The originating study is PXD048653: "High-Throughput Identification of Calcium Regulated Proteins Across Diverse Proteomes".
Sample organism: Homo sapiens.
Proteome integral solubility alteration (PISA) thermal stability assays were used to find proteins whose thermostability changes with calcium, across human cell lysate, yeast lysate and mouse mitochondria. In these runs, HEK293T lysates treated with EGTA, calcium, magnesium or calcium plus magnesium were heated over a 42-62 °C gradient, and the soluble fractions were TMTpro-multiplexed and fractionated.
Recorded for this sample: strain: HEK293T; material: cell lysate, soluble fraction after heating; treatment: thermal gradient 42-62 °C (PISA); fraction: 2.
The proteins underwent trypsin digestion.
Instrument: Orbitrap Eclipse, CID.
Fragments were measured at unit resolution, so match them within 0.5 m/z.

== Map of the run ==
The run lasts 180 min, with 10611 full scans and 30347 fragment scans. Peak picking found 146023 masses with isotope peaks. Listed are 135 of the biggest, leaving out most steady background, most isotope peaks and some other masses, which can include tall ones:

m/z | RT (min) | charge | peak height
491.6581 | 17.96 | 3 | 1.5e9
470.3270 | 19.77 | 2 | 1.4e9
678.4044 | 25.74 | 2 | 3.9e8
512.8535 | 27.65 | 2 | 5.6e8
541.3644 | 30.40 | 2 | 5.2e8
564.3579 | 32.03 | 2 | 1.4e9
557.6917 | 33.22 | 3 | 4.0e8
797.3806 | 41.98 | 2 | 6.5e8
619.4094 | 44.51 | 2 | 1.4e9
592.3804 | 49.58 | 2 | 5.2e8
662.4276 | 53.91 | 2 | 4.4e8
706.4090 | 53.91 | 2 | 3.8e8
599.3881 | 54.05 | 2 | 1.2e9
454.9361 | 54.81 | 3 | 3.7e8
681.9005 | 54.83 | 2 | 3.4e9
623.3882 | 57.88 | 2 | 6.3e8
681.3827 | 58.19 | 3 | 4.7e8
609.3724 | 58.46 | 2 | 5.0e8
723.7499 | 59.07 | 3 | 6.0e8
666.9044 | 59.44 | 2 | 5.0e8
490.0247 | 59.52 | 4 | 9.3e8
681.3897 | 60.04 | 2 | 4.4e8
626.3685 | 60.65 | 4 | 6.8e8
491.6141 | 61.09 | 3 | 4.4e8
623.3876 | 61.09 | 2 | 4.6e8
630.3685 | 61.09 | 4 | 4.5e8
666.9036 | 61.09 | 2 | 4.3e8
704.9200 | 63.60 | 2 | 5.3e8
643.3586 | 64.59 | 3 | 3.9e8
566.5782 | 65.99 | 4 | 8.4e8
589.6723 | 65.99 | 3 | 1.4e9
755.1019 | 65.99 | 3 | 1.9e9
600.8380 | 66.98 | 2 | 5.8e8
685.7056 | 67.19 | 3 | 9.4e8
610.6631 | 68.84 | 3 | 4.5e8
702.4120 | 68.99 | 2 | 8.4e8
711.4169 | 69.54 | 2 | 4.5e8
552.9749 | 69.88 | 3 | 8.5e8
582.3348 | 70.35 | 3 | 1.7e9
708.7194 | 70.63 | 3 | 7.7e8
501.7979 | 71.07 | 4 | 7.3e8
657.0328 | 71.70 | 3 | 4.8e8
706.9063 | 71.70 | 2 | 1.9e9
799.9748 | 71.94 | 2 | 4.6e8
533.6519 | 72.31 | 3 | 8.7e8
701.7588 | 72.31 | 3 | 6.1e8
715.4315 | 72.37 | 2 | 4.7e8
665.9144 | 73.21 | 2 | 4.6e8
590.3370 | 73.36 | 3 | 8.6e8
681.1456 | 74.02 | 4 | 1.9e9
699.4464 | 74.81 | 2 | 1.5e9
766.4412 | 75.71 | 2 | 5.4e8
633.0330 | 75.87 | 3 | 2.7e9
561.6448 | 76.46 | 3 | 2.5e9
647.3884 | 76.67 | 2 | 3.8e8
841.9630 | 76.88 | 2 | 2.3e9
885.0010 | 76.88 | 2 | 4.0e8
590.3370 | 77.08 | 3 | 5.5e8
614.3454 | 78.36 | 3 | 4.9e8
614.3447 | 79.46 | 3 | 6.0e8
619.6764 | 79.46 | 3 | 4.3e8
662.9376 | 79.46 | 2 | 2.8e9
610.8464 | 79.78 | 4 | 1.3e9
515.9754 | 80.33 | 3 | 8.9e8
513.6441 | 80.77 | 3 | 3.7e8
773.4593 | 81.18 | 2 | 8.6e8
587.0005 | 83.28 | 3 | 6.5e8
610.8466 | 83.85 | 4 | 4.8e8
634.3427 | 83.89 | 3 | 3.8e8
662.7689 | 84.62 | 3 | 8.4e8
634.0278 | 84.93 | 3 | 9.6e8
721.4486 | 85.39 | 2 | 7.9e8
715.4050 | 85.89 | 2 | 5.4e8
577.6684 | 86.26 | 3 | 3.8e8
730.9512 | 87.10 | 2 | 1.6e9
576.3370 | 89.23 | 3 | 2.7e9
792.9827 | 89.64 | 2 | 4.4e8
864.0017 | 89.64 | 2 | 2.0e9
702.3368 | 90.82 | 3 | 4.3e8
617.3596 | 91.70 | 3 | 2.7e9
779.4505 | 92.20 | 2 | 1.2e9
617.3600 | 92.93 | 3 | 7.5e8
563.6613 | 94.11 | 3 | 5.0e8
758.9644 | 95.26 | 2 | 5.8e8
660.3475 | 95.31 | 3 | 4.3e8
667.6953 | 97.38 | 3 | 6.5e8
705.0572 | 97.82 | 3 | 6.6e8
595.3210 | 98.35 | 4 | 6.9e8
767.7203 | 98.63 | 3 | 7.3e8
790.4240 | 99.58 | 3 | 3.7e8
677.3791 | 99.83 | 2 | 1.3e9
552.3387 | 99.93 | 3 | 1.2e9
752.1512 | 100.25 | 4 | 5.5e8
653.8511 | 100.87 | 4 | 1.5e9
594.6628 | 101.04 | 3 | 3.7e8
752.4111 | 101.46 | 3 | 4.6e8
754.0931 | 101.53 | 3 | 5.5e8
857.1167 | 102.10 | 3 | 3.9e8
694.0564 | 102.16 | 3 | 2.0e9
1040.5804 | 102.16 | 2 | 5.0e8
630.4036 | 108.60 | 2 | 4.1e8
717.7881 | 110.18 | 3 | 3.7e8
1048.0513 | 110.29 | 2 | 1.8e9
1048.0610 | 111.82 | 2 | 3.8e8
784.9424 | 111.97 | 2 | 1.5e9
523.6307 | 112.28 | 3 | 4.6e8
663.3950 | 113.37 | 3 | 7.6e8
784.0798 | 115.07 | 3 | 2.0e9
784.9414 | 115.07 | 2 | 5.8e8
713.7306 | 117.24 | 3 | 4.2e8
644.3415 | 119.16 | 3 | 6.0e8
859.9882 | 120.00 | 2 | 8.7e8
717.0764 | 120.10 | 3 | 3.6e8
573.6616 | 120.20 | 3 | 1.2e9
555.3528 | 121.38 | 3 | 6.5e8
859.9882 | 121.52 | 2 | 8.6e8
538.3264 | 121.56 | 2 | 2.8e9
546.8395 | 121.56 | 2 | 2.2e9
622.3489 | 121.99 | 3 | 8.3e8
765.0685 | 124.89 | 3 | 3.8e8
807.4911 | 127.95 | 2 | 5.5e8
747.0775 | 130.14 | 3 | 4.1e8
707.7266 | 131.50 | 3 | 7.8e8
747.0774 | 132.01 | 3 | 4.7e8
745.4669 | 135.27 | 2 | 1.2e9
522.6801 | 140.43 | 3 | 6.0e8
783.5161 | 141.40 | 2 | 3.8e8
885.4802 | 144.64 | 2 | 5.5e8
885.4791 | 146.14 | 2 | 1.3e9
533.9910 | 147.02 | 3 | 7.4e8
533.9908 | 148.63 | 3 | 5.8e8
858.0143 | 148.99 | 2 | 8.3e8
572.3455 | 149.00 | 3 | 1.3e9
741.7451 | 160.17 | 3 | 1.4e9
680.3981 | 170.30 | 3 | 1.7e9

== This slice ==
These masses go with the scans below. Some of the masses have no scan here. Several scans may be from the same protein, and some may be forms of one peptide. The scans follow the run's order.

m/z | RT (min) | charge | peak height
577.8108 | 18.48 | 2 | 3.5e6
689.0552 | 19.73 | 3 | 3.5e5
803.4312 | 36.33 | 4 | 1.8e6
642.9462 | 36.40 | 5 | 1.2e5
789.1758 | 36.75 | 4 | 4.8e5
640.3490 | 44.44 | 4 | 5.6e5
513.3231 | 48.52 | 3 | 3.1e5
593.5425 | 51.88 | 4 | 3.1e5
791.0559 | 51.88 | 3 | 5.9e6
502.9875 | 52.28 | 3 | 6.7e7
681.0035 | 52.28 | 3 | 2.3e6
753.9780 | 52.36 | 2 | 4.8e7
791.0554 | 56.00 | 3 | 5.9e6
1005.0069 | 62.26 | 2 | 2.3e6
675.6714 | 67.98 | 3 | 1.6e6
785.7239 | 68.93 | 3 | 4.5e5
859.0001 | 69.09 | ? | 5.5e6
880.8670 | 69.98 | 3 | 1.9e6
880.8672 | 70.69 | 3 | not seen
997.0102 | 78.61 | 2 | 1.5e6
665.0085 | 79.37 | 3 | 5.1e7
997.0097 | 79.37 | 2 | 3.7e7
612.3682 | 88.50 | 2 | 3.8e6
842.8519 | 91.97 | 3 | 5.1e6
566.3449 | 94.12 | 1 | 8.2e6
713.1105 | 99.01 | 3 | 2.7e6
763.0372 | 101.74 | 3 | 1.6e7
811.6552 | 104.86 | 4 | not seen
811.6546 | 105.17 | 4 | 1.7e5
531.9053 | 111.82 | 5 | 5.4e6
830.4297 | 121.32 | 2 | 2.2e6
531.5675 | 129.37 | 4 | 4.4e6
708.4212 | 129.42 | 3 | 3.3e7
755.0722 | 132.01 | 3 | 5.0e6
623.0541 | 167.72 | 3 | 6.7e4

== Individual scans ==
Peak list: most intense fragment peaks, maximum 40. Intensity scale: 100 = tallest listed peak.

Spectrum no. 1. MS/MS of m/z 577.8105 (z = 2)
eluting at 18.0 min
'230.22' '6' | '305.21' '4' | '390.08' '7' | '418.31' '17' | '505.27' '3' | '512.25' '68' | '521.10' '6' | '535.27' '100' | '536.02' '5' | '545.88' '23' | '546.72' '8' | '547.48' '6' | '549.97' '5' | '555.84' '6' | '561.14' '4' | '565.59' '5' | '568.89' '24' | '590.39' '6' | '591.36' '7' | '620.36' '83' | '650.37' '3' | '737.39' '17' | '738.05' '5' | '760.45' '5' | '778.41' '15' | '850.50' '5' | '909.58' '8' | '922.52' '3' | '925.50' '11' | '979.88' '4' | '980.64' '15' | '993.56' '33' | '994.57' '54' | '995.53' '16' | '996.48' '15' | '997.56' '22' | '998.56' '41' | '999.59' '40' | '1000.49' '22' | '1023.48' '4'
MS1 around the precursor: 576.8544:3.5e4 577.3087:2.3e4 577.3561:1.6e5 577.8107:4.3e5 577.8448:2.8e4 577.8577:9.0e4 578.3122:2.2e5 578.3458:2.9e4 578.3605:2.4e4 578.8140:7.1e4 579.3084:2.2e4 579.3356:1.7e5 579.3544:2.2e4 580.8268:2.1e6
Best candidate: [TMTpro]-LSDGTMAR
ID confidence: firm
Source protein: DNA (cytosine-5)-methyltransferase 1 (DNMT1, P26358)
Fragment assignments: 418.31 is b1 | 505.27 is b2 | 535.27 is y5 | 568.89 is p-H2O++ | 620.36 is b3 | 650.37 is y6 | 737.39 is y7 | 760.45 is b5-H2O | 778.41 is b5 | 909.58 is b6 | 980.64 is b7

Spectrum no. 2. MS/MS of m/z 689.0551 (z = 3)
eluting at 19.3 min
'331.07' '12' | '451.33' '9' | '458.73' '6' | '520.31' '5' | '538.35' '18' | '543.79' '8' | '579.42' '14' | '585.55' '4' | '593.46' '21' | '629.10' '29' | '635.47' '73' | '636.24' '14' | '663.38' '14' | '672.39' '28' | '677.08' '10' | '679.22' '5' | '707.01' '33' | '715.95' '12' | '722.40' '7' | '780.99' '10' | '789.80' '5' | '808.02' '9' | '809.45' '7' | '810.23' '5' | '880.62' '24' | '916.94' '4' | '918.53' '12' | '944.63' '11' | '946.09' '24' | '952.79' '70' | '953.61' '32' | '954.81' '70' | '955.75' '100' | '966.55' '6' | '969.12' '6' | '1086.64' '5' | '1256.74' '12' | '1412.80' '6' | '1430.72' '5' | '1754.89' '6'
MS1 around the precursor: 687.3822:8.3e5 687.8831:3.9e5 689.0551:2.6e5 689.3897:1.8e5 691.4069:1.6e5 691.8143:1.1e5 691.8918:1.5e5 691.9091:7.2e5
Best candidate: [TMTpro]-AERPGEAAVASSPSK[TMTpro]
ID confidence: firm
Source protein: Myristoylated alanine-rich C-kinase substrate (MARCKS, P29966)
Fragment assignments: 331.07 is b3++ | 451.33 is y1 | 520.31 is y2-H2O | 538.35 is y2 | 543.79 is b8++ | 593.46 is b9++ | 629.10 is b10++ | 635.47 is y3 | 663.38 is b11-H2O++ | 672.39 is b11++ | 707.01 is b12-H2O++ | 715.95 is b12++ | 722.40 is y4 | 780.99 is y13++ | 808.02 is b14++ | 809.45 is y5 | 880.62 is y6 | 944.63 is b6 | 1086.64 is b8 | 1256.74 is b10 | 1412.80 is b12-H2O | 1430.72 is b12

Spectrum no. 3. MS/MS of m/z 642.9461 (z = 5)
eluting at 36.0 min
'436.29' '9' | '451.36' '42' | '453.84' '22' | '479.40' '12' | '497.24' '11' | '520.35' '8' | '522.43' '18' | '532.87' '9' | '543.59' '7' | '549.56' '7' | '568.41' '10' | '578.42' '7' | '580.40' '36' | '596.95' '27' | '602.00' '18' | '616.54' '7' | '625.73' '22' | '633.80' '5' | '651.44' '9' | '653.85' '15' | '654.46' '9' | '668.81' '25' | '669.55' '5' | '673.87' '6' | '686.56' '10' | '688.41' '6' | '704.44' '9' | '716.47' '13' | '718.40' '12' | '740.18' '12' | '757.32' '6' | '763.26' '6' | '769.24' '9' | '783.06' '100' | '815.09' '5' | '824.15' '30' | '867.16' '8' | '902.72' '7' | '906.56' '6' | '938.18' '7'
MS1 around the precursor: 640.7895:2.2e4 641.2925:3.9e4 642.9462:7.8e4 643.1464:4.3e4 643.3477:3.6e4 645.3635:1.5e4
Best candidate: [TMTpro]-GSAPAADK[TMTpro]EEPAAAGSGAASPSAAEK[TMTpro]
ID confidence: firm
Source protein: Myristoylated alanine-rich C-kinase substrate (MARCKS, P29966)
Fragment assignments: 451.36 is y1 | 453.84 is y6++ | 520.35 is b3 | 532.87 is y8++ | 568.41 is y9++ | 580.40 is y2 | 596.95 is y10++ | 651.44 is y3 | 653.85 is b8++ | 688.41 is b5 | 704.44 is y13++ or y4-H2O | 718.40 is b9++ | 740.18 is y14++ | 783.06 is b10++ | 815.09 is y16-H2O++ | 824.15 is y16++ | 867.16 is b12++ | 902.72 is b13++ | 906.56 is y6 | 938.18 is b14++

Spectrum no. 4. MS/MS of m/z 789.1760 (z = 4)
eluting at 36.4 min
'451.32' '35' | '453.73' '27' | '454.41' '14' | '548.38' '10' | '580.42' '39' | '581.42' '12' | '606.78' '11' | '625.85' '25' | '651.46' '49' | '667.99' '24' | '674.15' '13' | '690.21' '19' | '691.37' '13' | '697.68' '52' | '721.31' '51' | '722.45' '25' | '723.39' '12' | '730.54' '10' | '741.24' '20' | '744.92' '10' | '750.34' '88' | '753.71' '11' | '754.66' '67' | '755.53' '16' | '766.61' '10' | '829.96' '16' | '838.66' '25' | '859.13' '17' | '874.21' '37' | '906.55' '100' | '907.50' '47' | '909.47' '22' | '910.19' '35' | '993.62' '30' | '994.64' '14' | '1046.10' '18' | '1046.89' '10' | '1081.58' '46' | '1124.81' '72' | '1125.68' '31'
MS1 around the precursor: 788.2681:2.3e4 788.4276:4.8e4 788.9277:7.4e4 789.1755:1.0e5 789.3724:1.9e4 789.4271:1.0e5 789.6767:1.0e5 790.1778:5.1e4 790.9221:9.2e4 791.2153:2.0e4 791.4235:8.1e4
Relative to scan 3, the neutral mass is about 57.02 Da lighter. Shared peaks include that scan's y1, y2, y3 and y6. Moved by the same mass, divided by the ion's charge: scan 3's b9++ to 690.21 (b8++ here), b10++ to 754.66 (b9++ here), b12++ to 838.66 (b11++ here), b13++ to 874.21 (b12++ here), b14++ to 909.47 (b13++ here).
Best candidate: [TMTpro]-SAPAADK[TMTpro]EEPAAAGSGAASPSAAEK[TMTpro]
ID confidence: firm
Source protein: Myristoylated alanine-rich C-kinase substrate (MARCKS, P29966)
Fragment assignments: 451.32 is y1 | 580.42 is y2 | 581.42 is y2 iso1 | 651.46 is y3 | 690.21 is b8++ | 722.45 is y4 | 723.39 is y4 iso1 | 754.66 is b9++ | 766.61 is y15-H2O++ | 838.66 is b11++ | 874.21 is b12++ | 906.55 is y6 | 907.50 is y6 iso1 | 909.47 is b13++ | 993.62 is y7 | 994.64 is y7 iso1 | 1124.81 is b19++

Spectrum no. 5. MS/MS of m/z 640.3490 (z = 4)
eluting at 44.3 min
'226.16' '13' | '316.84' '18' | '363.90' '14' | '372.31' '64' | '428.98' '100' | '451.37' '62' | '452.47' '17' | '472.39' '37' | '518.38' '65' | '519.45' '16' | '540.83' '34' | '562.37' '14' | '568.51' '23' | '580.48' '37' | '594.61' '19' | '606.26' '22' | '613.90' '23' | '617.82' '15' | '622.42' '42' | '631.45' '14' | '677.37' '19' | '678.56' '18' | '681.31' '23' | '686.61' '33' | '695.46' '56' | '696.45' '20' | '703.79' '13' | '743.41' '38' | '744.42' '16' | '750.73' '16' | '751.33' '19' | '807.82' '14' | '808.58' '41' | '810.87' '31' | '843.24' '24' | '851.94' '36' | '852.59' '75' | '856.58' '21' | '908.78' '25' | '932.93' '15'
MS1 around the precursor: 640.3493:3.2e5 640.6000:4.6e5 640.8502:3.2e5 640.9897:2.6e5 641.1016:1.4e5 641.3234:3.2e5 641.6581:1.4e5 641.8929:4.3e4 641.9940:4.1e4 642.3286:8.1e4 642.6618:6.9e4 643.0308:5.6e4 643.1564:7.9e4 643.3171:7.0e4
Best candidate: [TMTpro]-VNPQISDEK[TMTpro]DEDEK[TMTpro]
ID confidence: firm
Source protein: DNA (cytosine-5)-methyltransferase 1 (DNMT1, P26358)
Fragment assignments: 451.37 is y1 | 452.47 is y1 iso1 | 518.38 is b2 | 519.45 is b2 iso1 | 562.37 is y2-H2O | 568.51 is y9+++ | 580.48 is y2 | 594.61 is b8++ | 606.26 is y10+++ | 681.31 is y12+++ | 686.61 is y6++ | 695.46 is y3 | 696.45 is y3 iso1 | 743.41 is b4 | 744.42 is b4 iso1 | 751.33 is y7++ | 808.58 is y8++ | 810.87 is b9++ | 851.94 is y9++ | 856.58 is b5 | 908.78 is y10++ | 932.93 is b11++

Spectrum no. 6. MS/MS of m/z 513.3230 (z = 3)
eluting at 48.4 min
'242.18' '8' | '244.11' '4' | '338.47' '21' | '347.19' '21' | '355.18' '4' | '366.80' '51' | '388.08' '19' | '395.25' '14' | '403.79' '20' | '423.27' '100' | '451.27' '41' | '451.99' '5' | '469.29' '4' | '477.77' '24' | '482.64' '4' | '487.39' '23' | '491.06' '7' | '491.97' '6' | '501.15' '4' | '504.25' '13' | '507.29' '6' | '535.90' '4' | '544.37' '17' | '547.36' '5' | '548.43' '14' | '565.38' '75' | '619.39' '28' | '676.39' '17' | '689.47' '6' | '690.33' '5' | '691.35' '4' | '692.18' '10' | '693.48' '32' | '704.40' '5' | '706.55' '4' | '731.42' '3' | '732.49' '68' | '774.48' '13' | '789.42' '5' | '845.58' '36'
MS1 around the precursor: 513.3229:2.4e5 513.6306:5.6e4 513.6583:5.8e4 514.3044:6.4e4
Best candidate: [TMTpro]-SQVLLQNK[TMTpro]
ID confidence: firm
Source protein: PMS1 protein homolog 1 (PMS1, P54277)
Fragment assignments: 347.19 is y3++ | 366.80 is b4++ | 403.79 is y4++ | 423.27 is b5++ | 451.27 is y1 | 487.39 is b6++ | 544.37 is b7++ | 547.36 is y2-H2O | 548.43 is y2-NH3 | 565.38 is y2 | 619.39 is b3 | 676.39 is y3-NH3 | 693.48 is y3 | 732.49 is b4 | 845.58 is b5

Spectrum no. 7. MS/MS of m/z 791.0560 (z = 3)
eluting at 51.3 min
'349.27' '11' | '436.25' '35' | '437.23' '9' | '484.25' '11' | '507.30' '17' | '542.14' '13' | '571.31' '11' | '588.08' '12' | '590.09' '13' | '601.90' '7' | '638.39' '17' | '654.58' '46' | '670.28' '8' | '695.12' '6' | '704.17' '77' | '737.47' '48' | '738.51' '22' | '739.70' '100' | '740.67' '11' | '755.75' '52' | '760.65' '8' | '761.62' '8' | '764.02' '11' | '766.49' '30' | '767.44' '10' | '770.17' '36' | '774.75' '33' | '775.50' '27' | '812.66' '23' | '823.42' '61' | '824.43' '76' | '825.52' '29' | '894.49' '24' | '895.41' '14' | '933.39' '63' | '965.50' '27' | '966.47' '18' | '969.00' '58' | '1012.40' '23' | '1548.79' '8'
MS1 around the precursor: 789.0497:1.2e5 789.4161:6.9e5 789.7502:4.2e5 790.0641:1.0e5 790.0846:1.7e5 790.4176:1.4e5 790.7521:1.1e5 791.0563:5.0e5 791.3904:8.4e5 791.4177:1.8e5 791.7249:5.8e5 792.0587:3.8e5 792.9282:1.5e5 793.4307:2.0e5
Best candidate: [TMTpro]-AM[Oxidation]TLSPQEEVAAGQMASSSR
ID confidence: firm
Source protein: Transforming acidic coiled-coil-containing protein 3 (TACC3, Q9Y6A5)
Fragment assignments: 349.27 is y3 | 436.25 is y4 | 437.23 is y4 iso1 | 507.30 is y5 | 590.09 is b8++ | 638.39 is y6 | 654.58 is b9++ | 695.12 is b10-H2O++ | 704.17 is b10++ | 737.47 is b4 | 738.51 is b4 iso1 | 739.70 is b11++ | 766.49 is y7 | 767.44 is y7 iso1 | 774.75 is y15++ or b12++ | 823.42 is y8 | 824.43 is b5 | 825.52 is b5 iso1 | 894.49 is y9 | 895.41 is y9 iso1 | 933.39 is b15++ | 965.50 is y10 | 966.47 is y10 iso1 | 1012.40 is b17++ | 1548.79 is b12

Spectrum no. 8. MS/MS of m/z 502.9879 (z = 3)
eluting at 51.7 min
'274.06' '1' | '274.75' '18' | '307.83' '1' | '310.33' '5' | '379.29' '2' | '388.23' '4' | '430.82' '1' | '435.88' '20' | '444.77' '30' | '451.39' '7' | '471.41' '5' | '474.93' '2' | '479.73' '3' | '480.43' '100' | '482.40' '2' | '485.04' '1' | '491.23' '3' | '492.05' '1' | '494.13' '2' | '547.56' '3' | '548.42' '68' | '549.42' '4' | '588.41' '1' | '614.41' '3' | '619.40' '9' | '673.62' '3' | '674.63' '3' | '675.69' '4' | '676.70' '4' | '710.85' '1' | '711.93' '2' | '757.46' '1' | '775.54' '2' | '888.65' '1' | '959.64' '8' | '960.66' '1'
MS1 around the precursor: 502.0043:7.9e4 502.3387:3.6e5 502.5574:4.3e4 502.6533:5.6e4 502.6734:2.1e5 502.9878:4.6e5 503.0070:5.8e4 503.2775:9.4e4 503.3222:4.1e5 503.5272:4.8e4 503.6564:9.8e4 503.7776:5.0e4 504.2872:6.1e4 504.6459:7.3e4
Best candidate: [TMTpro]-QLQTLAPK[TMTpro]
ID confidence: firm
Source protein: 5'-3' exonuclease PLD3 (PLD3, Q8IV08)
Fragment assignments: 274.75 is y2++ | 310.33 is y3++ | 379.29 is b4-H2O++ | 388.23 is b4++ | 435.88 is b5-H2O++ | 444.77 is b5++ | 451.39 is y1 | 471.41 is b6-H2O++ | 480.43 is b6++ | 548.42 is y2 | 549.42 is y2 iso1 | 619.40 is y3 | 775.54 is b4 | 888.65 is b5 | 959.64 is b6 | 960.66 is b6 iso1

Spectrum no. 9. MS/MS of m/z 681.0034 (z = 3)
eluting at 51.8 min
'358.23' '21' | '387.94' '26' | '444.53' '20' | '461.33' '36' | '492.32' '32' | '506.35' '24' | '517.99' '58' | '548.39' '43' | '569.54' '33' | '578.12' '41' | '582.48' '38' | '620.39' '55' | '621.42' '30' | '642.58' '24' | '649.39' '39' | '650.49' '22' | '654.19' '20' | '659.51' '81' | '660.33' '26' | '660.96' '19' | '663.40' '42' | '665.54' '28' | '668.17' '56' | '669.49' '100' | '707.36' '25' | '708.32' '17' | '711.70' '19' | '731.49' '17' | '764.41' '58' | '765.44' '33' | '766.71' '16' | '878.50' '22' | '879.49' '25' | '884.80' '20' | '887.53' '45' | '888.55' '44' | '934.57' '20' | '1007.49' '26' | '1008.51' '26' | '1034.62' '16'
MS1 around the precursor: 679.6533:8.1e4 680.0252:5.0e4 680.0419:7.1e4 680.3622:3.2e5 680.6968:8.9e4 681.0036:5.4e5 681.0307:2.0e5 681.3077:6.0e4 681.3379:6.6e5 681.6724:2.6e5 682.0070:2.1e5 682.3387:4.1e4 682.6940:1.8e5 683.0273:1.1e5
Best candidate: [TMTpro]-GVSEPLM[Oxidation]ENGSGAW[Dioxidation]VR
ID confidence: good
Source protein: Lysosomal alpha-mannosidase (MAN2B1, O00754)
Fragment assignments: 387.94 is b5++ | 444.53 is b6++ | 461.33 is b2 | 492.32 is y3 | 548.39 is b3 | 578.12 is y10++ | 582.48 is b8++ | 620.39 is y5 | 668.17 is b10++ | 707.36 is y6 | 711.70 is b11++ | 764.41 is y7 | 765.44 is y7 iso1 | 878.50 is y8 | 884.80 is b14++ | 887.53 is b6 | 1007.49 is y9 | 1034.62 is b7

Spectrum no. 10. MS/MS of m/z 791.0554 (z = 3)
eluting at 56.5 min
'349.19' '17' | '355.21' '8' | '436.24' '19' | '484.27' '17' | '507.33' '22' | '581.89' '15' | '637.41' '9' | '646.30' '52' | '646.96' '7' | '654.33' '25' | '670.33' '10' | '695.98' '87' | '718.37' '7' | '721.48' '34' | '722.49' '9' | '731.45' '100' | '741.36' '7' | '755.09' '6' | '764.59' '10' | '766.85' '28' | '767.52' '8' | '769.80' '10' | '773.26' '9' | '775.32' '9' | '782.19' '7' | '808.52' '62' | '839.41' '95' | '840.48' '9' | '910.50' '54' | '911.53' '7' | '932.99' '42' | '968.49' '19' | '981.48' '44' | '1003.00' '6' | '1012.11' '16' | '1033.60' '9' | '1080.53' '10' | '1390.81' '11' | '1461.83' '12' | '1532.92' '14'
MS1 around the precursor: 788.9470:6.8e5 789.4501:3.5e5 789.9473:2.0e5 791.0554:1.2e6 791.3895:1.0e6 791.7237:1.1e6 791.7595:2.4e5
The same precursor as scan 7, but 5 min later. A modification may sit on another residue here, which would move the fragments between the two sites. Recurring here: that scan's b17++, y3 and y4.
Best candidate: [TMTpro]-AMTLSPQEEVAAGQM[Oxidation]ASSSR
ID confidence: firm
Source protein: Transforming acidic coiled-coil-containing protein 3 (TACC3, Q9Y6A5)
Fragment assignments: 349.19 is y3 | 436.24 is y4 | 507.33 is y5 or b2 | 581.89 is b8++ | 637.41 is y6-NH3 or b9-H2O++ | 646.30 is b9++ or b16+++ | 654.33 is y6 | 695.98 is b10++ | 721.48 is b4 | 722.49 is b4 iso1 | 731.45 is b11++ | 766.85 is b12++ | 808.52 is b5 | 839.41 is y8 | 840.48 is y8 iso1 | 910.50 is y9 | 911.53 is y9 iso1 | 932.99 is y18++ or b15++ | 968.49 is b16++ | 981.48 is y10 | 1003.00 is b17-H2O++ | 1012.11 is b17++ | 1033.60 is b7 | 1080.53 is y11 | 1390.81 is b10 | 1461.83 is b11 | 1532.92 is b12

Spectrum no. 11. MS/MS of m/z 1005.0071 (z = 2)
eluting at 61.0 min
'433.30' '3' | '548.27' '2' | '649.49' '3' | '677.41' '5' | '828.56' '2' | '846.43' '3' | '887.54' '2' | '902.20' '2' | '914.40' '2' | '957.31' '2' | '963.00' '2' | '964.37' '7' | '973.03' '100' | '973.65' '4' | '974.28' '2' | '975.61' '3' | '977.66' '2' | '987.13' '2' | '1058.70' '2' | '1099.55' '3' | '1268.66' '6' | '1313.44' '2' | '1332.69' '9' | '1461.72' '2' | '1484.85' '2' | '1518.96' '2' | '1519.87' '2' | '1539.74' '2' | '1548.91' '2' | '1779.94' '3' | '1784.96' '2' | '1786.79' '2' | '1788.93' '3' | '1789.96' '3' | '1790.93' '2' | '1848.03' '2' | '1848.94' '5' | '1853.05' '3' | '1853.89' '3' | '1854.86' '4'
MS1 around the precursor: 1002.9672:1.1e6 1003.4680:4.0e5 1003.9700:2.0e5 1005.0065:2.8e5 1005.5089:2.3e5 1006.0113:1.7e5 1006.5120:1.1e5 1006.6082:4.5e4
Compared with scan 9, this peptide measures about 31.99 Da lighter. Shared peaks include that scan's b6. Shifted by that mass: scan 9's y8 to 846.43, y9 to 975.61.
Best candidate: [TMTpro]-GVSEPLM[Oxidation]ENGSGAWVR
ID confidence: good
Source protein: Lysosomal alpha-mannosidase (MAN2B1, O00754)
Fragment assignments: 433.30 is a2 | 649.49 is a4 | 677.41 is b4 | 846.43 is y8 | 887.54 is b6 | 975.61 is y9 | 1332.69 is y12 | 1548.91 is y14

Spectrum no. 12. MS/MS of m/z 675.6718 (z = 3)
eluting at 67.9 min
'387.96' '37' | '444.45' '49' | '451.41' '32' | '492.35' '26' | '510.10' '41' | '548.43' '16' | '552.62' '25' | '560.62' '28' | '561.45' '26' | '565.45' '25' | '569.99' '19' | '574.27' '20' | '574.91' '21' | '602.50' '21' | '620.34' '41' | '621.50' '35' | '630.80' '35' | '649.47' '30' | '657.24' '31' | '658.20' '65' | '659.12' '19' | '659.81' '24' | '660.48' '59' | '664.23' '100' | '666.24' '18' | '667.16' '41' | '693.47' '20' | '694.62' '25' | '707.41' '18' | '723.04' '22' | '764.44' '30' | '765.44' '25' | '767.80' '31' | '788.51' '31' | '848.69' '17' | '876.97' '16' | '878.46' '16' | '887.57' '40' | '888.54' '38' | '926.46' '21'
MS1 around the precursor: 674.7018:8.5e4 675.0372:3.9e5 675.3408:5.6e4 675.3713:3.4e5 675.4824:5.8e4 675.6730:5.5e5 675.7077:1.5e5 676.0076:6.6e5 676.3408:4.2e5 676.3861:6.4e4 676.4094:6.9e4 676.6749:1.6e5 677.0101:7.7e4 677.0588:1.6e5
Best candidate: [TMTpro]-GVSEPLMENGSGAW[Dioxidation]VR
ID confidence: tentative
Source protein: Lysosomal alpha-mannosidase (MAN2B1, O00754), if the peptide is right
Fragment assignments: 492.35 is y3 | 548.43 is b3 | 565.45 is b8-H2O++ | 569.99 is y10++ | 574.27 is b8++ | 620.34 is y5 | 659.81 is b10++ | 694.62 is b11-H2O++ | 707.41 is y6 | 723.04 is b12-H2O++ | 764.44 is y7 | 767.80 is b13++ | 878.46 is y8 | 887.57 is b6

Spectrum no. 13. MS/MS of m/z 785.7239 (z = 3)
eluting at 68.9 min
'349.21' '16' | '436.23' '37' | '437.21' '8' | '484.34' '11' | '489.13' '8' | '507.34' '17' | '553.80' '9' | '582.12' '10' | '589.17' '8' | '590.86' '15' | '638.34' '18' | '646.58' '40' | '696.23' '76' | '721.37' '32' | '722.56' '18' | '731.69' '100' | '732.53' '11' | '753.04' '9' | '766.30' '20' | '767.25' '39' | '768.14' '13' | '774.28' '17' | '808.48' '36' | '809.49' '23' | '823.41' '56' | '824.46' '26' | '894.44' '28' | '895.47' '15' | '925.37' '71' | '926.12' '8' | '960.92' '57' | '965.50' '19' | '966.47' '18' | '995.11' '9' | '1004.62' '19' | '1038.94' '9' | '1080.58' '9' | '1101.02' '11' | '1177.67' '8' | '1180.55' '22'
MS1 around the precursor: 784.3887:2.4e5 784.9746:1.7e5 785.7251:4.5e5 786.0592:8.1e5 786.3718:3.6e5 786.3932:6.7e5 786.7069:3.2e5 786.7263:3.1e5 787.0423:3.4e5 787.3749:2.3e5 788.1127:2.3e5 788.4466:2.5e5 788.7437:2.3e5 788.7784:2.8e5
Against scan 10, the neutral mass is about 15.99 Da lighter. Shared peaks include scan 10's b4, b5, b10++, b11++, b12++, y3 and y4. Shifted by that mass, divided by the ion's charge: scan 10's b16++ to 960.92, y6 to 638.34, y8 to 823.41, y9 to 894.44, y10 to 965.50.
Best candidate: [TMTpro]-AMTLSPQEEVAAGQMASSSR
ID confidence: firm
Source protein: Transforming acidic coiled-coil-containing protein 3 (TACC3, Q9Y6A5)
Fragment assignments: 349.21 is y3 | 436.23 is y4 | 437.21 is y4 iso1 | 507.34 is b2 or y5 | 638.34 is y6 | 646.58 is b9++ | 696.23 is b10++ | 721.37 is b4 | 722.56 is b4 iso1 | 731.69 is b11++ | 766.30 is y7 | 767.25 is b12++ | 774.28 is y15++ | 808.48 is b5 | 809.49 is b5 iso1 | 823.41 is y8 | 824.46 is y8 iso1 | 894.44 is y9 | 895.47 is y9 iso1 | 925.37 is y18++ or b15++ | 960.92 is b16++ | 965.50 is y10 | 995.11 is b17-H2O++

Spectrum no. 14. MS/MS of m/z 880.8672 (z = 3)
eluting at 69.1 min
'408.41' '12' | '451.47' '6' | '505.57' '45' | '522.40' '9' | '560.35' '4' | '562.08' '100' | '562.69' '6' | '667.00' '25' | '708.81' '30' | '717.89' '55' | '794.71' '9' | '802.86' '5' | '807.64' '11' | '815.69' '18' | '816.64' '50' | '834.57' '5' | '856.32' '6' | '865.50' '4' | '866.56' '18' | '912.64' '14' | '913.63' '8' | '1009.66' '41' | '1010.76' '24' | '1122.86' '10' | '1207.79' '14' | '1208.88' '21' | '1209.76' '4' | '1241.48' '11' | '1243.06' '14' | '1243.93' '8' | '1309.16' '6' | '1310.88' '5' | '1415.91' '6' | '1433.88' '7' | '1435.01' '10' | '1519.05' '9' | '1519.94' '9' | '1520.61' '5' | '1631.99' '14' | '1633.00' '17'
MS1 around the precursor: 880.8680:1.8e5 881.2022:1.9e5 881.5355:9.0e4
Best candidate: [TMTpro]-NVGK[TMTpro]DPLTPTPPPPVAK[TMTpro]
ID confidence: firm
Source protein: Isoform 2 of Arf-GAP with SH3 domain, ANK repeat and PH domain-containing protein 2 (ASAP2, O43150-2)
Fragment assignments: 408.41 is y5++ | 451.47 is y1 | 505.57 is y7++ | 522.40 is y2 | 562.08 is b5++ | 667.00 is b7++ | 708.81 is y15+++ or b8-H2O++ | 717.89 is b8++ | 807.64 is b10-H2O++ | 815.69 is y5 | 816.64 is b10++ | 865.50 is b11++ | 912.64 is y6 | 1009.66 is y7 | 1122.86 is b5 | 1207.79 is y9 | 1415.91 is b8-H2O | 1433.88 is b8 | 1519.05 is y12 | 1519.94 is y12 iso1 | 1631.99 is b10 | 1633.00 is b10 iso1

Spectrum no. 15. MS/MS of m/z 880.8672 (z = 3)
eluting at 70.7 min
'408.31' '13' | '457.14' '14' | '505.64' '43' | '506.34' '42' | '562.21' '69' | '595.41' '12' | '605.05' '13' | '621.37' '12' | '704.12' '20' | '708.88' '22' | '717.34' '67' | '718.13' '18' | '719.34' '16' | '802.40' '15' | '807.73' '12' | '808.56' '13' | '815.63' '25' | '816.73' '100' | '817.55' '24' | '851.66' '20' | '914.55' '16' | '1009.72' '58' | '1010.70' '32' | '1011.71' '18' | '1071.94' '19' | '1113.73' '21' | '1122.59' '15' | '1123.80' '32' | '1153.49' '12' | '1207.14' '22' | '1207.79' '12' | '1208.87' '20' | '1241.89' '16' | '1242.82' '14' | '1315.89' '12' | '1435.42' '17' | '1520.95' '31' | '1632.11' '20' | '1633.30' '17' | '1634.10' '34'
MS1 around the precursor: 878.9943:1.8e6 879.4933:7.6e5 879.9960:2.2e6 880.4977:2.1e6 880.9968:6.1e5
Same precursor as scan 14, but 2 min later. Shared peaks include that scan's b5++, b10, b10++, y5, y5++, y7, y7++ and y9.
Best candidate: [TMTpro]-NVGK[TMTpro]DPLTPTPPPPVAK[TMTpro]
ID confidence: firm
Source protein: Isoform 2 of Arf-GAP with SH3 domain, ANK repeat and PH domain-containing protein 2 (ASAP2, O43150-2)
Fragment assignments: 408.31 is y5++ | 457.14 is y6++ | 505.64 is y7++ | 562.21 is b5++ | 595.41 is y9-H2O++ | 621.37 is y3 | 717.34 is b8++ | 807.73 is b10-H2O++ | 815.63 is y5 | 816.73 is b10++ | 1009.72 is y7 | 1122.59 is b5 | 1207.79 is y9 | 1315.89 is b7-NH3 | 1632.11 is b10 | 1633.30 is b10 iso1 | 1634.10 is y13

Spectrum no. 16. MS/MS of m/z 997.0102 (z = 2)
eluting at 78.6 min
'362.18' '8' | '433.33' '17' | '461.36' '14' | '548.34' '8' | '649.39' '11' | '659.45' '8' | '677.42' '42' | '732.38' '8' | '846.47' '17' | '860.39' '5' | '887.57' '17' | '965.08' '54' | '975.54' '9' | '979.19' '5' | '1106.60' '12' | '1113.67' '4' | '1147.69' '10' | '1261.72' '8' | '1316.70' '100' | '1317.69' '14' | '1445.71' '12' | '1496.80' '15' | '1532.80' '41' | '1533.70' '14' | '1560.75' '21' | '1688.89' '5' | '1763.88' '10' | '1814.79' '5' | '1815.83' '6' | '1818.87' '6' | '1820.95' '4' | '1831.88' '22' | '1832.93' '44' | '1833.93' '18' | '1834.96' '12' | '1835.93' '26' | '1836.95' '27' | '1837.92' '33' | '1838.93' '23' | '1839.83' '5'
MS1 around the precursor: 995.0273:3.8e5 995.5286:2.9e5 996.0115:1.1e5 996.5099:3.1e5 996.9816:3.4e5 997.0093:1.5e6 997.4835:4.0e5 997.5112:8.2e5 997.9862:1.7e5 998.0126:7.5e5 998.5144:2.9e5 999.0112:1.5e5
Relative to scan 11, this peptide measures about 15.99 Da lighter. Shared peaks include scan 11's b4, b6, y8 and y9. Shifted by that mass: that scan's y12 to 1316.70, y14 to 1532.80.
Best candidate: [TMTpro]-GVSEPLMENGSGAWVR
ID confidence: firm
Source protein: Lysosomal alpha-mannosidase (MAN2B1, O00754)
Fragment assignments: 362.18 is b1 | 433.33 is a2 | 461.36 is b2 | 548.34 is b3 | 649.39 is a4 | 659.45 is b4-H2O | 677.42 is b4 | 732.38 is y7 | 846.47 is y8 | 887.57 is b6 | 975.54 is y9 | 1106.60 is y10 | 1147.69 is b8 | 1261.72 is b9 | 1316.70 is y12 | 1317.69 is y12 iso1 | 1445.71 is y13 | 1532.80 is y14 | 1818.87 is b15

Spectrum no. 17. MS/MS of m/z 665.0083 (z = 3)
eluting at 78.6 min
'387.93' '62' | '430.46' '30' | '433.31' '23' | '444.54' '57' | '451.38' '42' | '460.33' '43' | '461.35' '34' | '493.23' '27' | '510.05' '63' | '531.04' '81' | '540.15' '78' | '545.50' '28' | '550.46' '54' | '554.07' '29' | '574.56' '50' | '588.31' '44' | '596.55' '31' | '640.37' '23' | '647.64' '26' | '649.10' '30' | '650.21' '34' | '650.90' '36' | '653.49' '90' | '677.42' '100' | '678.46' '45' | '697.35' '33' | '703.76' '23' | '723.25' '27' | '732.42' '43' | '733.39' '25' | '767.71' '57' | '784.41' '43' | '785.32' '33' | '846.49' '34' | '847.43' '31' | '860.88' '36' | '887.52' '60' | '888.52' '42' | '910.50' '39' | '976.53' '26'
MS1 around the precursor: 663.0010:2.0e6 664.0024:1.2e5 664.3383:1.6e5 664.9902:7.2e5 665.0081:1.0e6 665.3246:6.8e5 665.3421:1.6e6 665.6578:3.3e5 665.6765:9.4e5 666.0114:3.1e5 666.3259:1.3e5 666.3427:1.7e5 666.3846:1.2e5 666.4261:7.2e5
The same neutral mass as scan 16, in a different charge state and at about the same time. Recurring here: that scan's b4, b6, y7 and y8.
Best candidate: [TMTpro]-GVSEPLMENGSGAWVR
ID confidence: firm
Source protein: Lysosomal alpha-mannosidase (MAN2B1, O00754)
Fragment assignments: 433.31 is a2 | 460.33 is y3 | 554.07 is y10++ | 574.56 is b8++ | 588.31 is y5 | 677.42 is b4 | 678.46 is b4 iso1 | 703.76 is b11++ | 723.25 is y13++ or b12-H2O++ | 732.42 is y7 | 733.39 is y7 iso1 | 767.71 is b13++ | 846.49 is y8 | 887.52 is b6 | 888.52 is b6 iso1

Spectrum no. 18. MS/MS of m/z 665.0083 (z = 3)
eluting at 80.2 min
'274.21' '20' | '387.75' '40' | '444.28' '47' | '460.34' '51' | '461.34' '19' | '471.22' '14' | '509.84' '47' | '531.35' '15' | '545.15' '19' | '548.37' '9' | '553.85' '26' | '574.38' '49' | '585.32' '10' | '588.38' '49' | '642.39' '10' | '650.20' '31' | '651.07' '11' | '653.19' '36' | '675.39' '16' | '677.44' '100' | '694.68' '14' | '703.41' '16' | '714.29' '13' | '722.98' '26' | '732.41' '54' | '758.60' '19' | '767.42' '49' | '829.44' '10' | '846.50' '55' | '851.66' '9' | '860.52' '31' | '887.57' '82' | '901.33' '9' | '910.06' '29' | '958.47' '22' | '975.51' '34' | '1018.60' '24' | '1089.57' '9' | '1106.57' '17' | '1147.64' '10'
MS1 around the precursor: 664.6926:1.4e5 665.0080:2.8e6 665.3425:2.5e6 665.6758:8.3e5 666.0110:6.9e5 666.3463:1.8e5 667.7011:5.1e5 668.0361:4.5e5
The same precursor as scan 17, but 2 min later. Shared peaks include scan 17's b6, b8++, b11++, y3, y5, y7, y8 and y10++.
Best candidate: [TMTpro]-GVSEPLMENGSGAWVR
ID confidence: firm
Source protein: Lysosomal alpha-mannosidase (MAN2B1, O00754)
Fragment assignments: 274.21 is y2 | 460.34 is y3 | 509.84 is b7++ | 531.35 is y4 | 548.37 is b3 | 553.85 is y10++ | 574.38 is b8++ | 588.38 is y5 | 675.39 is y6 | 677.44 is b4 | 694.68 is b11-H2O++ | 703.41 is b11++ | 722.98 is b12-H2O++ | 732.41 is y7 | 758.60 is b13-H2O++ or y14-NH3++ | 829.44 is y8-NH3 | 846.50 is y8 | 851.66 is b14-H2O++ | 860.52 is b14++ | 887.57 is b6 | 910.06 is b15++ | 958.47 is y9-NH3 | 975.51 is y9 | 1018.60 is b7 | 1089.57 is y10-NH3 | 1106.57 is y10 | 1147.64 is b8

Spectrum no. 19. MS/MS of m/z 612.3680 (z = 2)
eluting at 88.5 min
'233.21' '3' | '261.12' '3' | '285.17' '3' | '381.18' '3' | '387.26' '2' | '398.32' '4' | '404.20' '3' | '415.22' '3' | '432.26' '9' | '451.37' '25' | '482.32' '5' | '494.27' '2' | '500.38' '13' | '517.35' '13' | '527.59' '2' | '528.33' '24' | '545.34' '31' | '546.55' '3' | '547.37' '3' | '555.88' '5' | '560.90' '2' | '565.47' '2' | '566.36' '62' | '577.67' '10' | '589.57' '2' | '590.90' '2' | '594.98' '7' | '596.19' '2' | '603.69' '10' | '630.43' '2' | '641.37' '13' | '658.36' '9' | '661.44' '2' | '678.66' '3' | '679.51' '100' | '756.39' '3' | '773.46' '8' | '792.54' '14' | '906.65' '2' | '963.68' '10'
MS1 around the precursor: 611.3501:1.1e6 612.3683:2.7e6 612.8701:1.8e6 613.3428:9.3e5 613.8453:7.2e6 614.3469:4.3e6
Best candidate: LFGNILDK[TMTpro]
ID confidence: firm
Source protein: DNA (cytosine-5)-methyltransferase 1 (DNMT1, P26358)
Fragment assignments: 233.21 is a2 | 261.12 is b2 | 404.20 is a4 | 415.22 is b4-NH3 | 432.26 is b4 | 451.37 is y1 | 482.32 is y6++ | 517.35 is a5 | 528.33 is b5-NH3 | 545.34 is b5 | 555.88 is y7++ | 566.36 is y2 | 603.69 is p-H2O++ | 630.43 is a6 | 641.37 is b6-NH3 | 658.36 is b6 | 661.44 is y3-H2O | 679.51 is y3 | 756.39 is b7-NH3 | 773.46 is b7 | 792.54 is y4 | 906.65 is y5 | 963.68 is y6

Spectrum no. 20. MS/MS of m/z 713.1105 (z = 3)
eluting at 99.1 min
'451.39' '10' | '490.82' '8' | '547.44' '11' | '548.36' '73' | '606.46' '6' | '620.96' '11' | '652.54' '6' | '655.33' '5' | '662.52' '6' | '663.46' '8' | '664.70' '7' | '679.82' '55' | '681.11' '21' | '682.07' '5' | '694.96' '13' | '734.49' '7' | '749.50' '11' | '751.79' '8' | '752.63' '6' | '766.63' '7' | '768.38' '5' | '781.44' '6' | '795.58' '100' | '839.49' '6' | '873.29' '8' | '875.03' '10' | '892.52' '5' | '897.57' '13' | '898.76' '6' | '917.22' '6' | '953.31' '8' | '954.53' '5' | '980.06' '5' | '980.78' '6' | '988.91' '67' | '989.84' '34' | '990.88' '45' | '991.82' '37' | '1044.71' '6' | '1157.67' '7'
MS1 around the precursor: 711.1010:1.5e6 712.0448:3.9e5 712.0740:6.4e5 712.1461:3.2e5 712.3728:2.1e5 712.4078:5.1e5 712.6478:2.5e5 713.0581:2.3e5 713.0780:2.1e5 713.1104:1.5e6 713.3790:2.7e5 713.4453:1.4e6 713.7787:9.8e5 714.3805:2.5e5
Best candidate: [TMTpro]-STIGAYFLK[TMTpro]PK[TMTpro]
ID confidence: firm
Source protein: WD repeat-containing protein 36 (WDR36, Q8NI36)
Fragment assignments: 451.39 is y1 | 547.44 is y4++ | 548.36 is y2 | 606.46 is b3 | 620.96 is y5++ | 663.46 is b4 | 734.49 is b5 | 766.63 is y8++ | 795.58 is b9++ | 897.57 is b6 | 898.76 is b6 iso1 | 980.78 is y3 | 1044.71 is b7 | 1157.67 is b8

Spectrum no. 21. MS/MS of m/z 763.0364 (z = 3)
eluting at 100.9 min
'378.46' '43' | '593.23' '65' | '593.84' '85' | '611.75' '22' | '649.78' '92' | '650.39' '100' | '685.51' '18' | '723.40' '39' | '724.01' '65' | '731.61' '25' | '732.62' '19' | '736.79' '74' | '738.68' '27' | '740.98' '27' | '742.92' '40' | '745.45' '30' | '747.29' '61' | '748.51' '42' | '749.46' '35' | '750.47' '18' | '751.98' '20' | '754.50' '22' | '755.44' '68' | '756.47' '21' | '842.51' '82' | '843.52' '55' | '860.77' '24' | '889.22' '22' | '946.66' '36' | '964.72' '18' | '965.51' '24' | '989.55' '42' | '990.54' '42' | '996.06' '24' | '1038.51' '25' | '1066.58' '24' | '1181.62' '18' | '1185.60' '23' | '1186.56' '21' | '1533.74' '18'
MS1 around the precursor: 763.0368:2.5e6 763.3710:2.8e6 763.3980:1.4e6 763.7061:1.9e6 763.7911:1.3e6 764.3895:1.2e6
Best candidate: [TMTpro]-NTENC[Carbamidomethyl]DFLFSPPEVTGR
ID confidence: good
Source protein: Transforming acidic coiled-coil-containing protein 3 (TACC3, Q9Y6A5)
Fragment assignments: 378.46 is y7++ | 649.78 is b8++ | 723.40 is b9++ | 745.45 is b4-H2O | 755.44 is y7 | 756.47 is y7 iso1 | 842.51 is y8 | 843.52 is y8 iso1 | 989.55 is y9 | 1038.51 is b6 | 1185.60 is b7 | 1186.56 is b7 iso1

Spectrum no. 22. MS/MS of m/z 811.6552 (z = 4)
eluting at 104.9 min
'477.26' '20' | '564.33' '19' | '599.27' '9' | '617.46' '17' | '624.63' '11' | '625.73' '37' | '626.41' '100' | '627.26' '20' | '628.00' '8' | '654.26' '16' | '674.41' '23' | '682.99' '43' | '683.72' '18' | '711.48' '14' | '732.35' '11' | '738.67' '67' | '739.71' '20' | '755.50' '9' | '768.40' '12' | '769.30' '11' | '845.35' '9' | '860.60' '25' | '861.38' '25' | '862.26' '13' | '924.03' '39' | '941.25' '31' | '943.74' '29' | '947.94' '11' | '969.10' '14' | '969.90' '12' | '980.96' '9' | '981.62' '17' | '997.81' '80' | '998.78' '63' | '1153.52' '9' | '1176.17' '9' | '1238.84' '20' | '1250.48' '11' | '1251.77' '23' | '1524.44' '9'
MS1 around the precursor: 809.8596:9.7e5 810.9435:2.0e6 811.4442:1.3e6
Best candidate: [TMTpro]-LPQK[TMTpro]GDVEMLC[Carbamidomethyl]GGPPC[Carbamidomethyl]QGFSGMNR
ID confidence: firm
Source protein: DNA (cytosine-5)-methyltransferase 1 (DNMT1, P26358)
Fragment assignments: 477.26 is y4 | 564.33 is y5 | 624.63 is b6++ | 625.73 is y11++ | 654.26 is y12++ | 682.99 is y13++ | 711.48 is y6 | 738.67 is b8++ | 768.40 is y7 | 860.60 is b10++ | 969.10 is b12++ | 997.81 is b13++ | 1153.52 is y10 | 1238.84 is b17++ | 1250.48 is y11 | 1524.44 is y14

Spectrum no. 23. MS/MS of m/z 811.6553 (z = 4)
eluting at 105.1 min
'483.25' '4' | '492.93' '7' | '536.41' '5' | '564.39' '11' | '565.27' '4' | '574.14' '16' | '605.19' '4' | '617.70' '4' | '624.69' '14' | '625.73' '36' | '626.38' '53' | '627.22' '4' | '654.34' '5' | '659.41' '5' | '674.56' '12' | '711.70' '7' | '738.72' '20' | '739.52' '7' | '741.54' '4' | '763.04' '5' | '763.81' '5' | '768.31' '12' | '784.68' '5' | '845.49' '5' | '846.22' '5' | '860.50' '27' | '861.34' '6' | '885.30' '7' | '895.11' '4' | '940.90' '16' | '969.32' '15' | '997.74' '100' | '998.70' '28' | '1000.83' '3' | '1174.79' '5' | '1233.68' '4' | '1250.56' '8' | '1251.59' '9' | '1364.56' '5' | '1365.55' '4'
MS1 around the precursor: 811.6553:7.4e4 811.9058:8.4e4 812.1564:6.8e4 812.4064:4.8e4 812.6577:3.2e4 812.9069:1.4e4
Same precursor as scan 22 and at about the same time. The peaks in common include scan 22's b10++, b12++, b13++, y5, y7, y11, y11++ and y12++.
Best candidate: [TMTpro]-LPQK[TMTpro]GDVEMLC[Carbamidomethyl]GGPPC[Carbamidomethyl]QGFSGMNR
ID confidence: good
Source protein: DNA (cytosine-5)-methyltransferase 1 (DNMT1, P26358)
Fragment assignments: 564.39 is y5 | 565.27 is y5 iso1 | 624.69 is b6++ | 625.73 is y11++ | 654.34 is y12++ | 738.72 is b8++ | 763.04 is y14++ | 768.31 is y7 | 860.50 is b10++ | 969.32 is b12++ | 997.74 is b13++ | 1174.79 is b16++ | 1250.56 is y11 | 1364.56 is y13 | 1365.55 is y13 iso1

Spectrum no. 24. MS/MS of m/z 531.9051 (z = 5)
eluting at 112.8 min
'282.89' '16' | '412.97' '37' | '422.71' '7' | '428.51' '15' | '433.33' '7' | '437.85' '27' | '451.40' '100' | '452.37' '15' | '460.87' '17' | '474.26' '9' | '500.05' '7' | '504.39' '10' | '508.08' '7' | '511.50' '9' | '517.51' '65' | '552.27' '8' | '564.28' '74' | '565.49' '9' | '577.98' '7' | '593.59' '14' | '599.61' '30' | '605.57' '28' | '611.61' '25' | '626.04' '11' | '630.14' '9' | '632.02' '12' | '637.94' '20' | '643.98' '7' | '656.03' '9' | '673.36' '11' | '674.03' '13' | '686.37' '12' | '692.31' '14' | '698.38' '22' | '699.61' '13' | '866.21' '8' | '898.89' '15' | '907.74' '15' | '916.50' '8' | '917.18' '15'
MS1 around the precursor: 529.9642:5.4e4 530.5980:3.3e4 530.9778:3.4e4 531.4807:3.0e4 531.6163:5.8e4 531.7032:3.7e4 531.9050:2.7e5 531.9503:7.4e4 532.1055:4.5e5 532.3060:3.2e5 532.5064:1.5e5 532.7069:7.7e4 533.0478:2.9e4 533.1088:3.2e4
Best candidate: [TMTpro]-VIRPLDQPSSFDATPYIK[TMTpro]
ID confidence: firm
Source protein: Cullin-associated NEDD8-dissociated protein 1 (CAND1, Q86VP6)
Fragment assignments: 282.89 is y2++ | 412.97 is y4++ | 433.33 is y1-H2O | 451.40 is y1 | 452.37 is y1 iso1 | 500.05 is b6++ | 517.51 is b2 | 564.28 is y2 | 630.14 is y8++ | 656.03 is b9++ | 673.36 is b3 or y9++ | 866.21 is b13++ | 916.50 is b14++

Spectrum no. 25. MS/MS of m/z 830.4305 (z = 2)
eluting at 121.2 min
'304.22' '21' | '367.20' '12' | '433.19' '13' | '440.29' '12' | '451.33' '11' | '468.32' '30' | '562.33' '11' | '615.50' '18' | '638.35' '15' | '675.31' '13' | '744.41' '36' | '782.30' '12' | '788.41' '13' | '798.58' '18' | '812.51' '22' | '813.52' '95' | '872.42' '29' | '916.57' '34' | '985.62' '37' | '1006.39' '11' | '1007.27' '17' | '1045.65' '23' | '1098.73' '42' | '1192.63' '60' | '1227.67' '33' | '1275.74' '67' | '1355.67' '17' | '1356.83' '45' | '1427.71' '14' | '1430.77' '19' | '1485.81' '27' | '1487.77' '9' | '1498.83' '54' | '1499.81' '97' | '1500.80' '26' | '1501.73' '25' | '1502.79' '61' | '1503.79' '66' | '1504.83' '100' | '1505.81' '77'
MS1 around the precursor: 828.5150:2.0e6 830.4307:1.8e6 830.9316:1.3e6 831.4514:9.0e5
Best candidate: [TMTpro]-YFEQLLEEER
ID confidence: firm
Source protein: Prolyl 4-hydroxylase subunit alpha-2 (P4HA2, O15460)
Fragment assignments: 304.22 is y2 | 433.19 is y3 | 440.29 is a1 | 468.32 is b1 | 562.33 is y4 | 615.50 is b2 | 675.31 is y5 | 744.41 is b3 | 788.41 is y6 | 872.42 is b4 | 916.57 is y7 | 985.62 is b5 | 1045.65 is y8 | 1098.73 is b6 | 1192.63 is y9 | 1227.67 is b7 | 1356.83 is b8 | 1485.81 is b9

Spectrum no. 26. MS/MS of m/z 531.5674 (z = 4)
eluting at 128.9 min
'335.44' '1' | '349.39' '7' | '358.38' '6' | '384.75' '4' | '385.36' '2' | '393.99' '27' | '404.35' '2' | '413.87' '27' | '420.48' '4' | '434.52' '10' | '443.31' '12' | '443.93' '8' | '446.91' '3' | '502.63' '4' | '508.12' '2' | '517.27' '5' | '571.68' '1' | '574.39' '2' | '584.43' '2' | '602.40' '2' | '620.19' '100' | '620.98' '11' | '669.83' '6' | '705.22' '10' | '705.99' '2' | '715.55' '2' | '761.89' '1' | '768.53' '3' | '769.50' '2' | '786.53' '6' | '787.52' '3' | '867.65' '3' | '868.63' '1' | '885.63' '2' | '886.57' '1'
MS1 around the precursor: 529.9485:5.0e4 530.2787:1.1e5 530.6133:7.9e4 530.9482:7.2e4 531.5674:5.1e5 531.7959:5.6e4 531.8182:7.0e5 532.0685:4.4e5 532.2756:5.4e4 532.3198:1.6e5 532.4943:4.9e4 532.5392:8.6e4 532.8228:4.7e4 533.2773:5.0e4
Best candidate: [TMTpro]-VPTLAVPAISLPDDVRR
ID confidence: good
Source protein: DNA (cytosine-5)-methyltransferase 1 (DNMT1, P26358)
Fragment assignments: 393.99 is b5++ | 413.87 is y11+++ | 443.31 is b6++ | 620.19 is y11++ | 705.22 is y13++ | 768.53 is b5-H2O | 769.50 is b5-H2O iso1 | 786.53 is b5 | 787.52 is b5 iso1 | 867.65 is b6-H2O | 868.63 is b6-H2O iso1 | 885.63 is b6 | 886.57 is b6 iso1

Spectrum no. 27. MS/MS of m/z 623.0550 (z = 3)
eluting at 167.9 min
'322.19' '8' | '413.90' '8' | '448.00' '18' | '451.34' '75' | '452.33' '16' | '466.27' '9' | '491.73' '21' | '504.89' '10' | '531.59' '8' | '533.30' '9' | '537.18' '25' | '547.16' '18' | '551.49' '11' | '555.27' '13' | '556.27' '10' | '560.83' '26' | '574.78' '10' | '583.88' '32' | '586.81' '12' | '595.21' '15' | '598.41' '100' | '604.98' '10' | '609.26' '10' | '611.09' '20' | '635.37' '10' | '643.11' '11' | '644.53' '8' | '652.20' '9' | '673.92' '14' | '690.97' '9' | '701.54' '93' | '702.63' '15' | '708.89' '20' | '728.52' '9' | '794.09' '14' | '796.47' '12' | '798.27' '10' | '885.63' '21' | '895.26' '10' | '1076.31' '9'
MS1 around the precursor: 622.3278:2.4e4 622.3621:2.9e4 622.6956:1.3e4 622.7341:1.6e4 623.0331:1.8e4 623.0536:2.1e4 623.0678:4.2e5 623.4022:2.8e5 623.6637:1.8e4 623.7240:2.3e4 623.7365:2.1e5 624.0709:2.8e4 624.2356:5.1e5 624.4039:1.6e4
Best candidate: [TMTpro]-IIGIPSPSSLFK[TMTpro]
ID confidence: firm
Source protein: Protein furry homolog-like (FRYL, O94915)
Fragment assignments: 451.34 is y1 | 452.33 is y1 iso1 | 491.73 is y6++ or b7++ | 583.88 is y8++ | 598.41 is y2 | 635.37 is b10++ | 701.54 is b4 | 702.63 is b4 iso1 | 708.89 is b11++ | 885.63 is y5 or b6

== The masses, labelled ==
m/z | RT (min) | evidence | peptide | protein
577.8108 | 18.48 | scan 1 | [TMTpro]-LSDGTMAR | DNMT1
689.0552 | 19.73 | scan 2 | [TMTpro]-AERPGEAAVASSPSK[TMTpro] | MARCKS
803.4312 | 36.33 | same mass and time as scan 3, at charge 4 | [TMTpro]-GSAPAADK[TMTpro]EEPAAAGSGAASPSAAEK[TMTpro] | MARCKS
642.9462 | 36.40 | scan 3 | [TMTpro]-GSAPAADK[TMTpro]EEPAAAGSGAASPSAAEK[TMTpro] | MARCKS
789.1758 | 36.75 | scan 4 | [TMTpro]-SAPAADK[TMTpro]EEPAAAGSGAASPSAAEK[TMTpro] | MARCKS
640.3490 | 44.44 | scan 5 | [TMTpro]-VNPQISDEK[TMTpro]DEDEK[TMTpro] | DNMT1
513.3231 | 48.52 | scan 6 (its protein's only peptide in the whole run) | [TMTpro]-SQVLLQNK[TMTpro] | PMS1 (rests on one peptide)
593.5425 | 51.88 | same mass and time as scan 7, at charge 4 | [TMTpro]-AM[Oxidation]TLSPQEEVAAGQMASSSR | TACC3
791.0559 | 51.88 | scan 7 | [TMTpro]-AM[Oxidation]TLSPQEEVAAGQMASSSR | TACC3
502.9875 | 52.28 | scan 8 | [TMTpro]-QLQTLAPK[TMTpro] | PLD3
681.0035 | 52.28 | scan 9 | [TMTpro]-GVSEPLM[Oxidation]ENGSGAW[Dioxidation]VR | MAN2B1
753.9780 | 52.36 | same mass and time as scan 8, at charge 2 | [TMTpro]-QLQTLAPK[TMTpro] | PLD3
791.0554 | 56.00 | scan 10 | [TMTpro]-AMTLSPQEEVAAGQM[Oxidation]ASSSR | TACC3
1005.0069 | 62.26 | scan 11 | [TMTpro]-GVSEPLM[Oxidation]ENGSGAWVR | MAN2B1
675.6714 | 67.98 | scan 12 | [TMTpro]-GVSEPLMENGSGAW[Dioxidation]VR (only a guess) | MAN2B1, if the peptide is right
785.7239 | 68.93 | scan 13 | [TMTpro]-AMTLSPQEEVAAGQMASSSR | TACC3
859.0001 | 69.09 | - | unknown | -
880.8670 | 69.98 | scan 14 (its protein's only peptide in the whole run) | [TMTpro]-NVGK[TMTpro]DPLTPTPPPPVAK[TMTpro] | ASAP2 (rests on one peptide)
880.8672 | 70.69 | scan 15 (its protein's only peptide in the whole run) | [TMTpro]-NVGK[TMTpro]DPLTPTPPPPVAK[TMTpro] | ASAP2 (rests on one peptide)
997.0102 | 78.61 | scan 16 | [TMTpro]-GVSEPLMENGSGAWVR | MAN2B1
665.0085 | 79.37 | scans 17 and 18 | [TMTpro]-GVSEPLMENGSGAWVR | MAN2B1
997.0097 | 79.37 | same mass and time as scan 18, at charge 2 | [TMTpro]-GVSEPLMENGSGAWVR | MAN2B1
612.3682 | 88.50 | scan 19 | LFGNILDK[TMTpro] | DNMT1
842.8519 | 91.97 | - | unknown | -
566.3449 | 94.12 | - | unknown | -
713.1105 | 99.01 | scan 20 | [TMTpro]-STIGAYFLK[TMTpro]PK[TMTpro] | WDR36
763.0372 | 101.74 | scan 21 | [TMTpro]-NTENC[Carbamidomethyl]DFLFSPPEVTGR | TACC3
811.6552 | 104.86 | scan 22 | [TMTpro]-LPQK[TMTpro]GDVEMLC[Carbamidomethyl]GGPPC[Carbamidomethyl]QGFSGMNR | DNMT1
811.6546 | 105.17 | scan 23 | [TMTpro]-LPQK[TMTpro]GDVEMLC[Carbamidomethyl]GGPPC[Carbamidomethyl]QGFSGMNR | DNMT1
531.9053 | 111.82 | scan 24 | [TMTpro]-VIRPLDQPSSFDATPYIK[TMTpro] | CAND1
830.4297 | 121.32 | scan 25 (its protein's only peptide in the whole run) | [TMTpro]-YFEQLLEEER | P4HA2 (rests on one peptide)
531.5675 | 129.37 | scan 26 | [TMTpro]-VPTLAVPAISLPDDVRR | DNMT1
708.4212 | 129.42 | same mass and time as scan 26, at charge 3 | [TMTpro]-VPTLAVPAISLPDDVRR | DNMT1
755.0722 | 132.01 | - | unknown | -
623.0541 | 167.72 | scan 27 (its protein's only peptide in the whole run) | [TMTpro]-IIGIPSPSSLFK[TMTpro] | FRYL (rests on one peptide)

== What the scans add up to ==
- Scans 1, 5, 19, 22, 23 and 26: 5 peptides of DNA (cytosine-5)-methyltransferase 1 (DNMT1, P26358). These scans cover residues 10-26, 307-320, 1211-1234, 1446-1453 and 1565-1572 of its 1616 residues.
- Scans 2, 3 and 4: 3 peptides of Myristoylated alanine-rich C-kinase substrate (MARCKS, P29966). These scans cover residues 16-30 and 62-87 of its 332 residues.
- Scans 7, 10, 13 and 21: 2 peptides of Transforming acidic coiled-coil-containing protein 3 (TACC3, Q9Y6A5). These scans cover residues 16-32 and 313-332 of its 838 residues.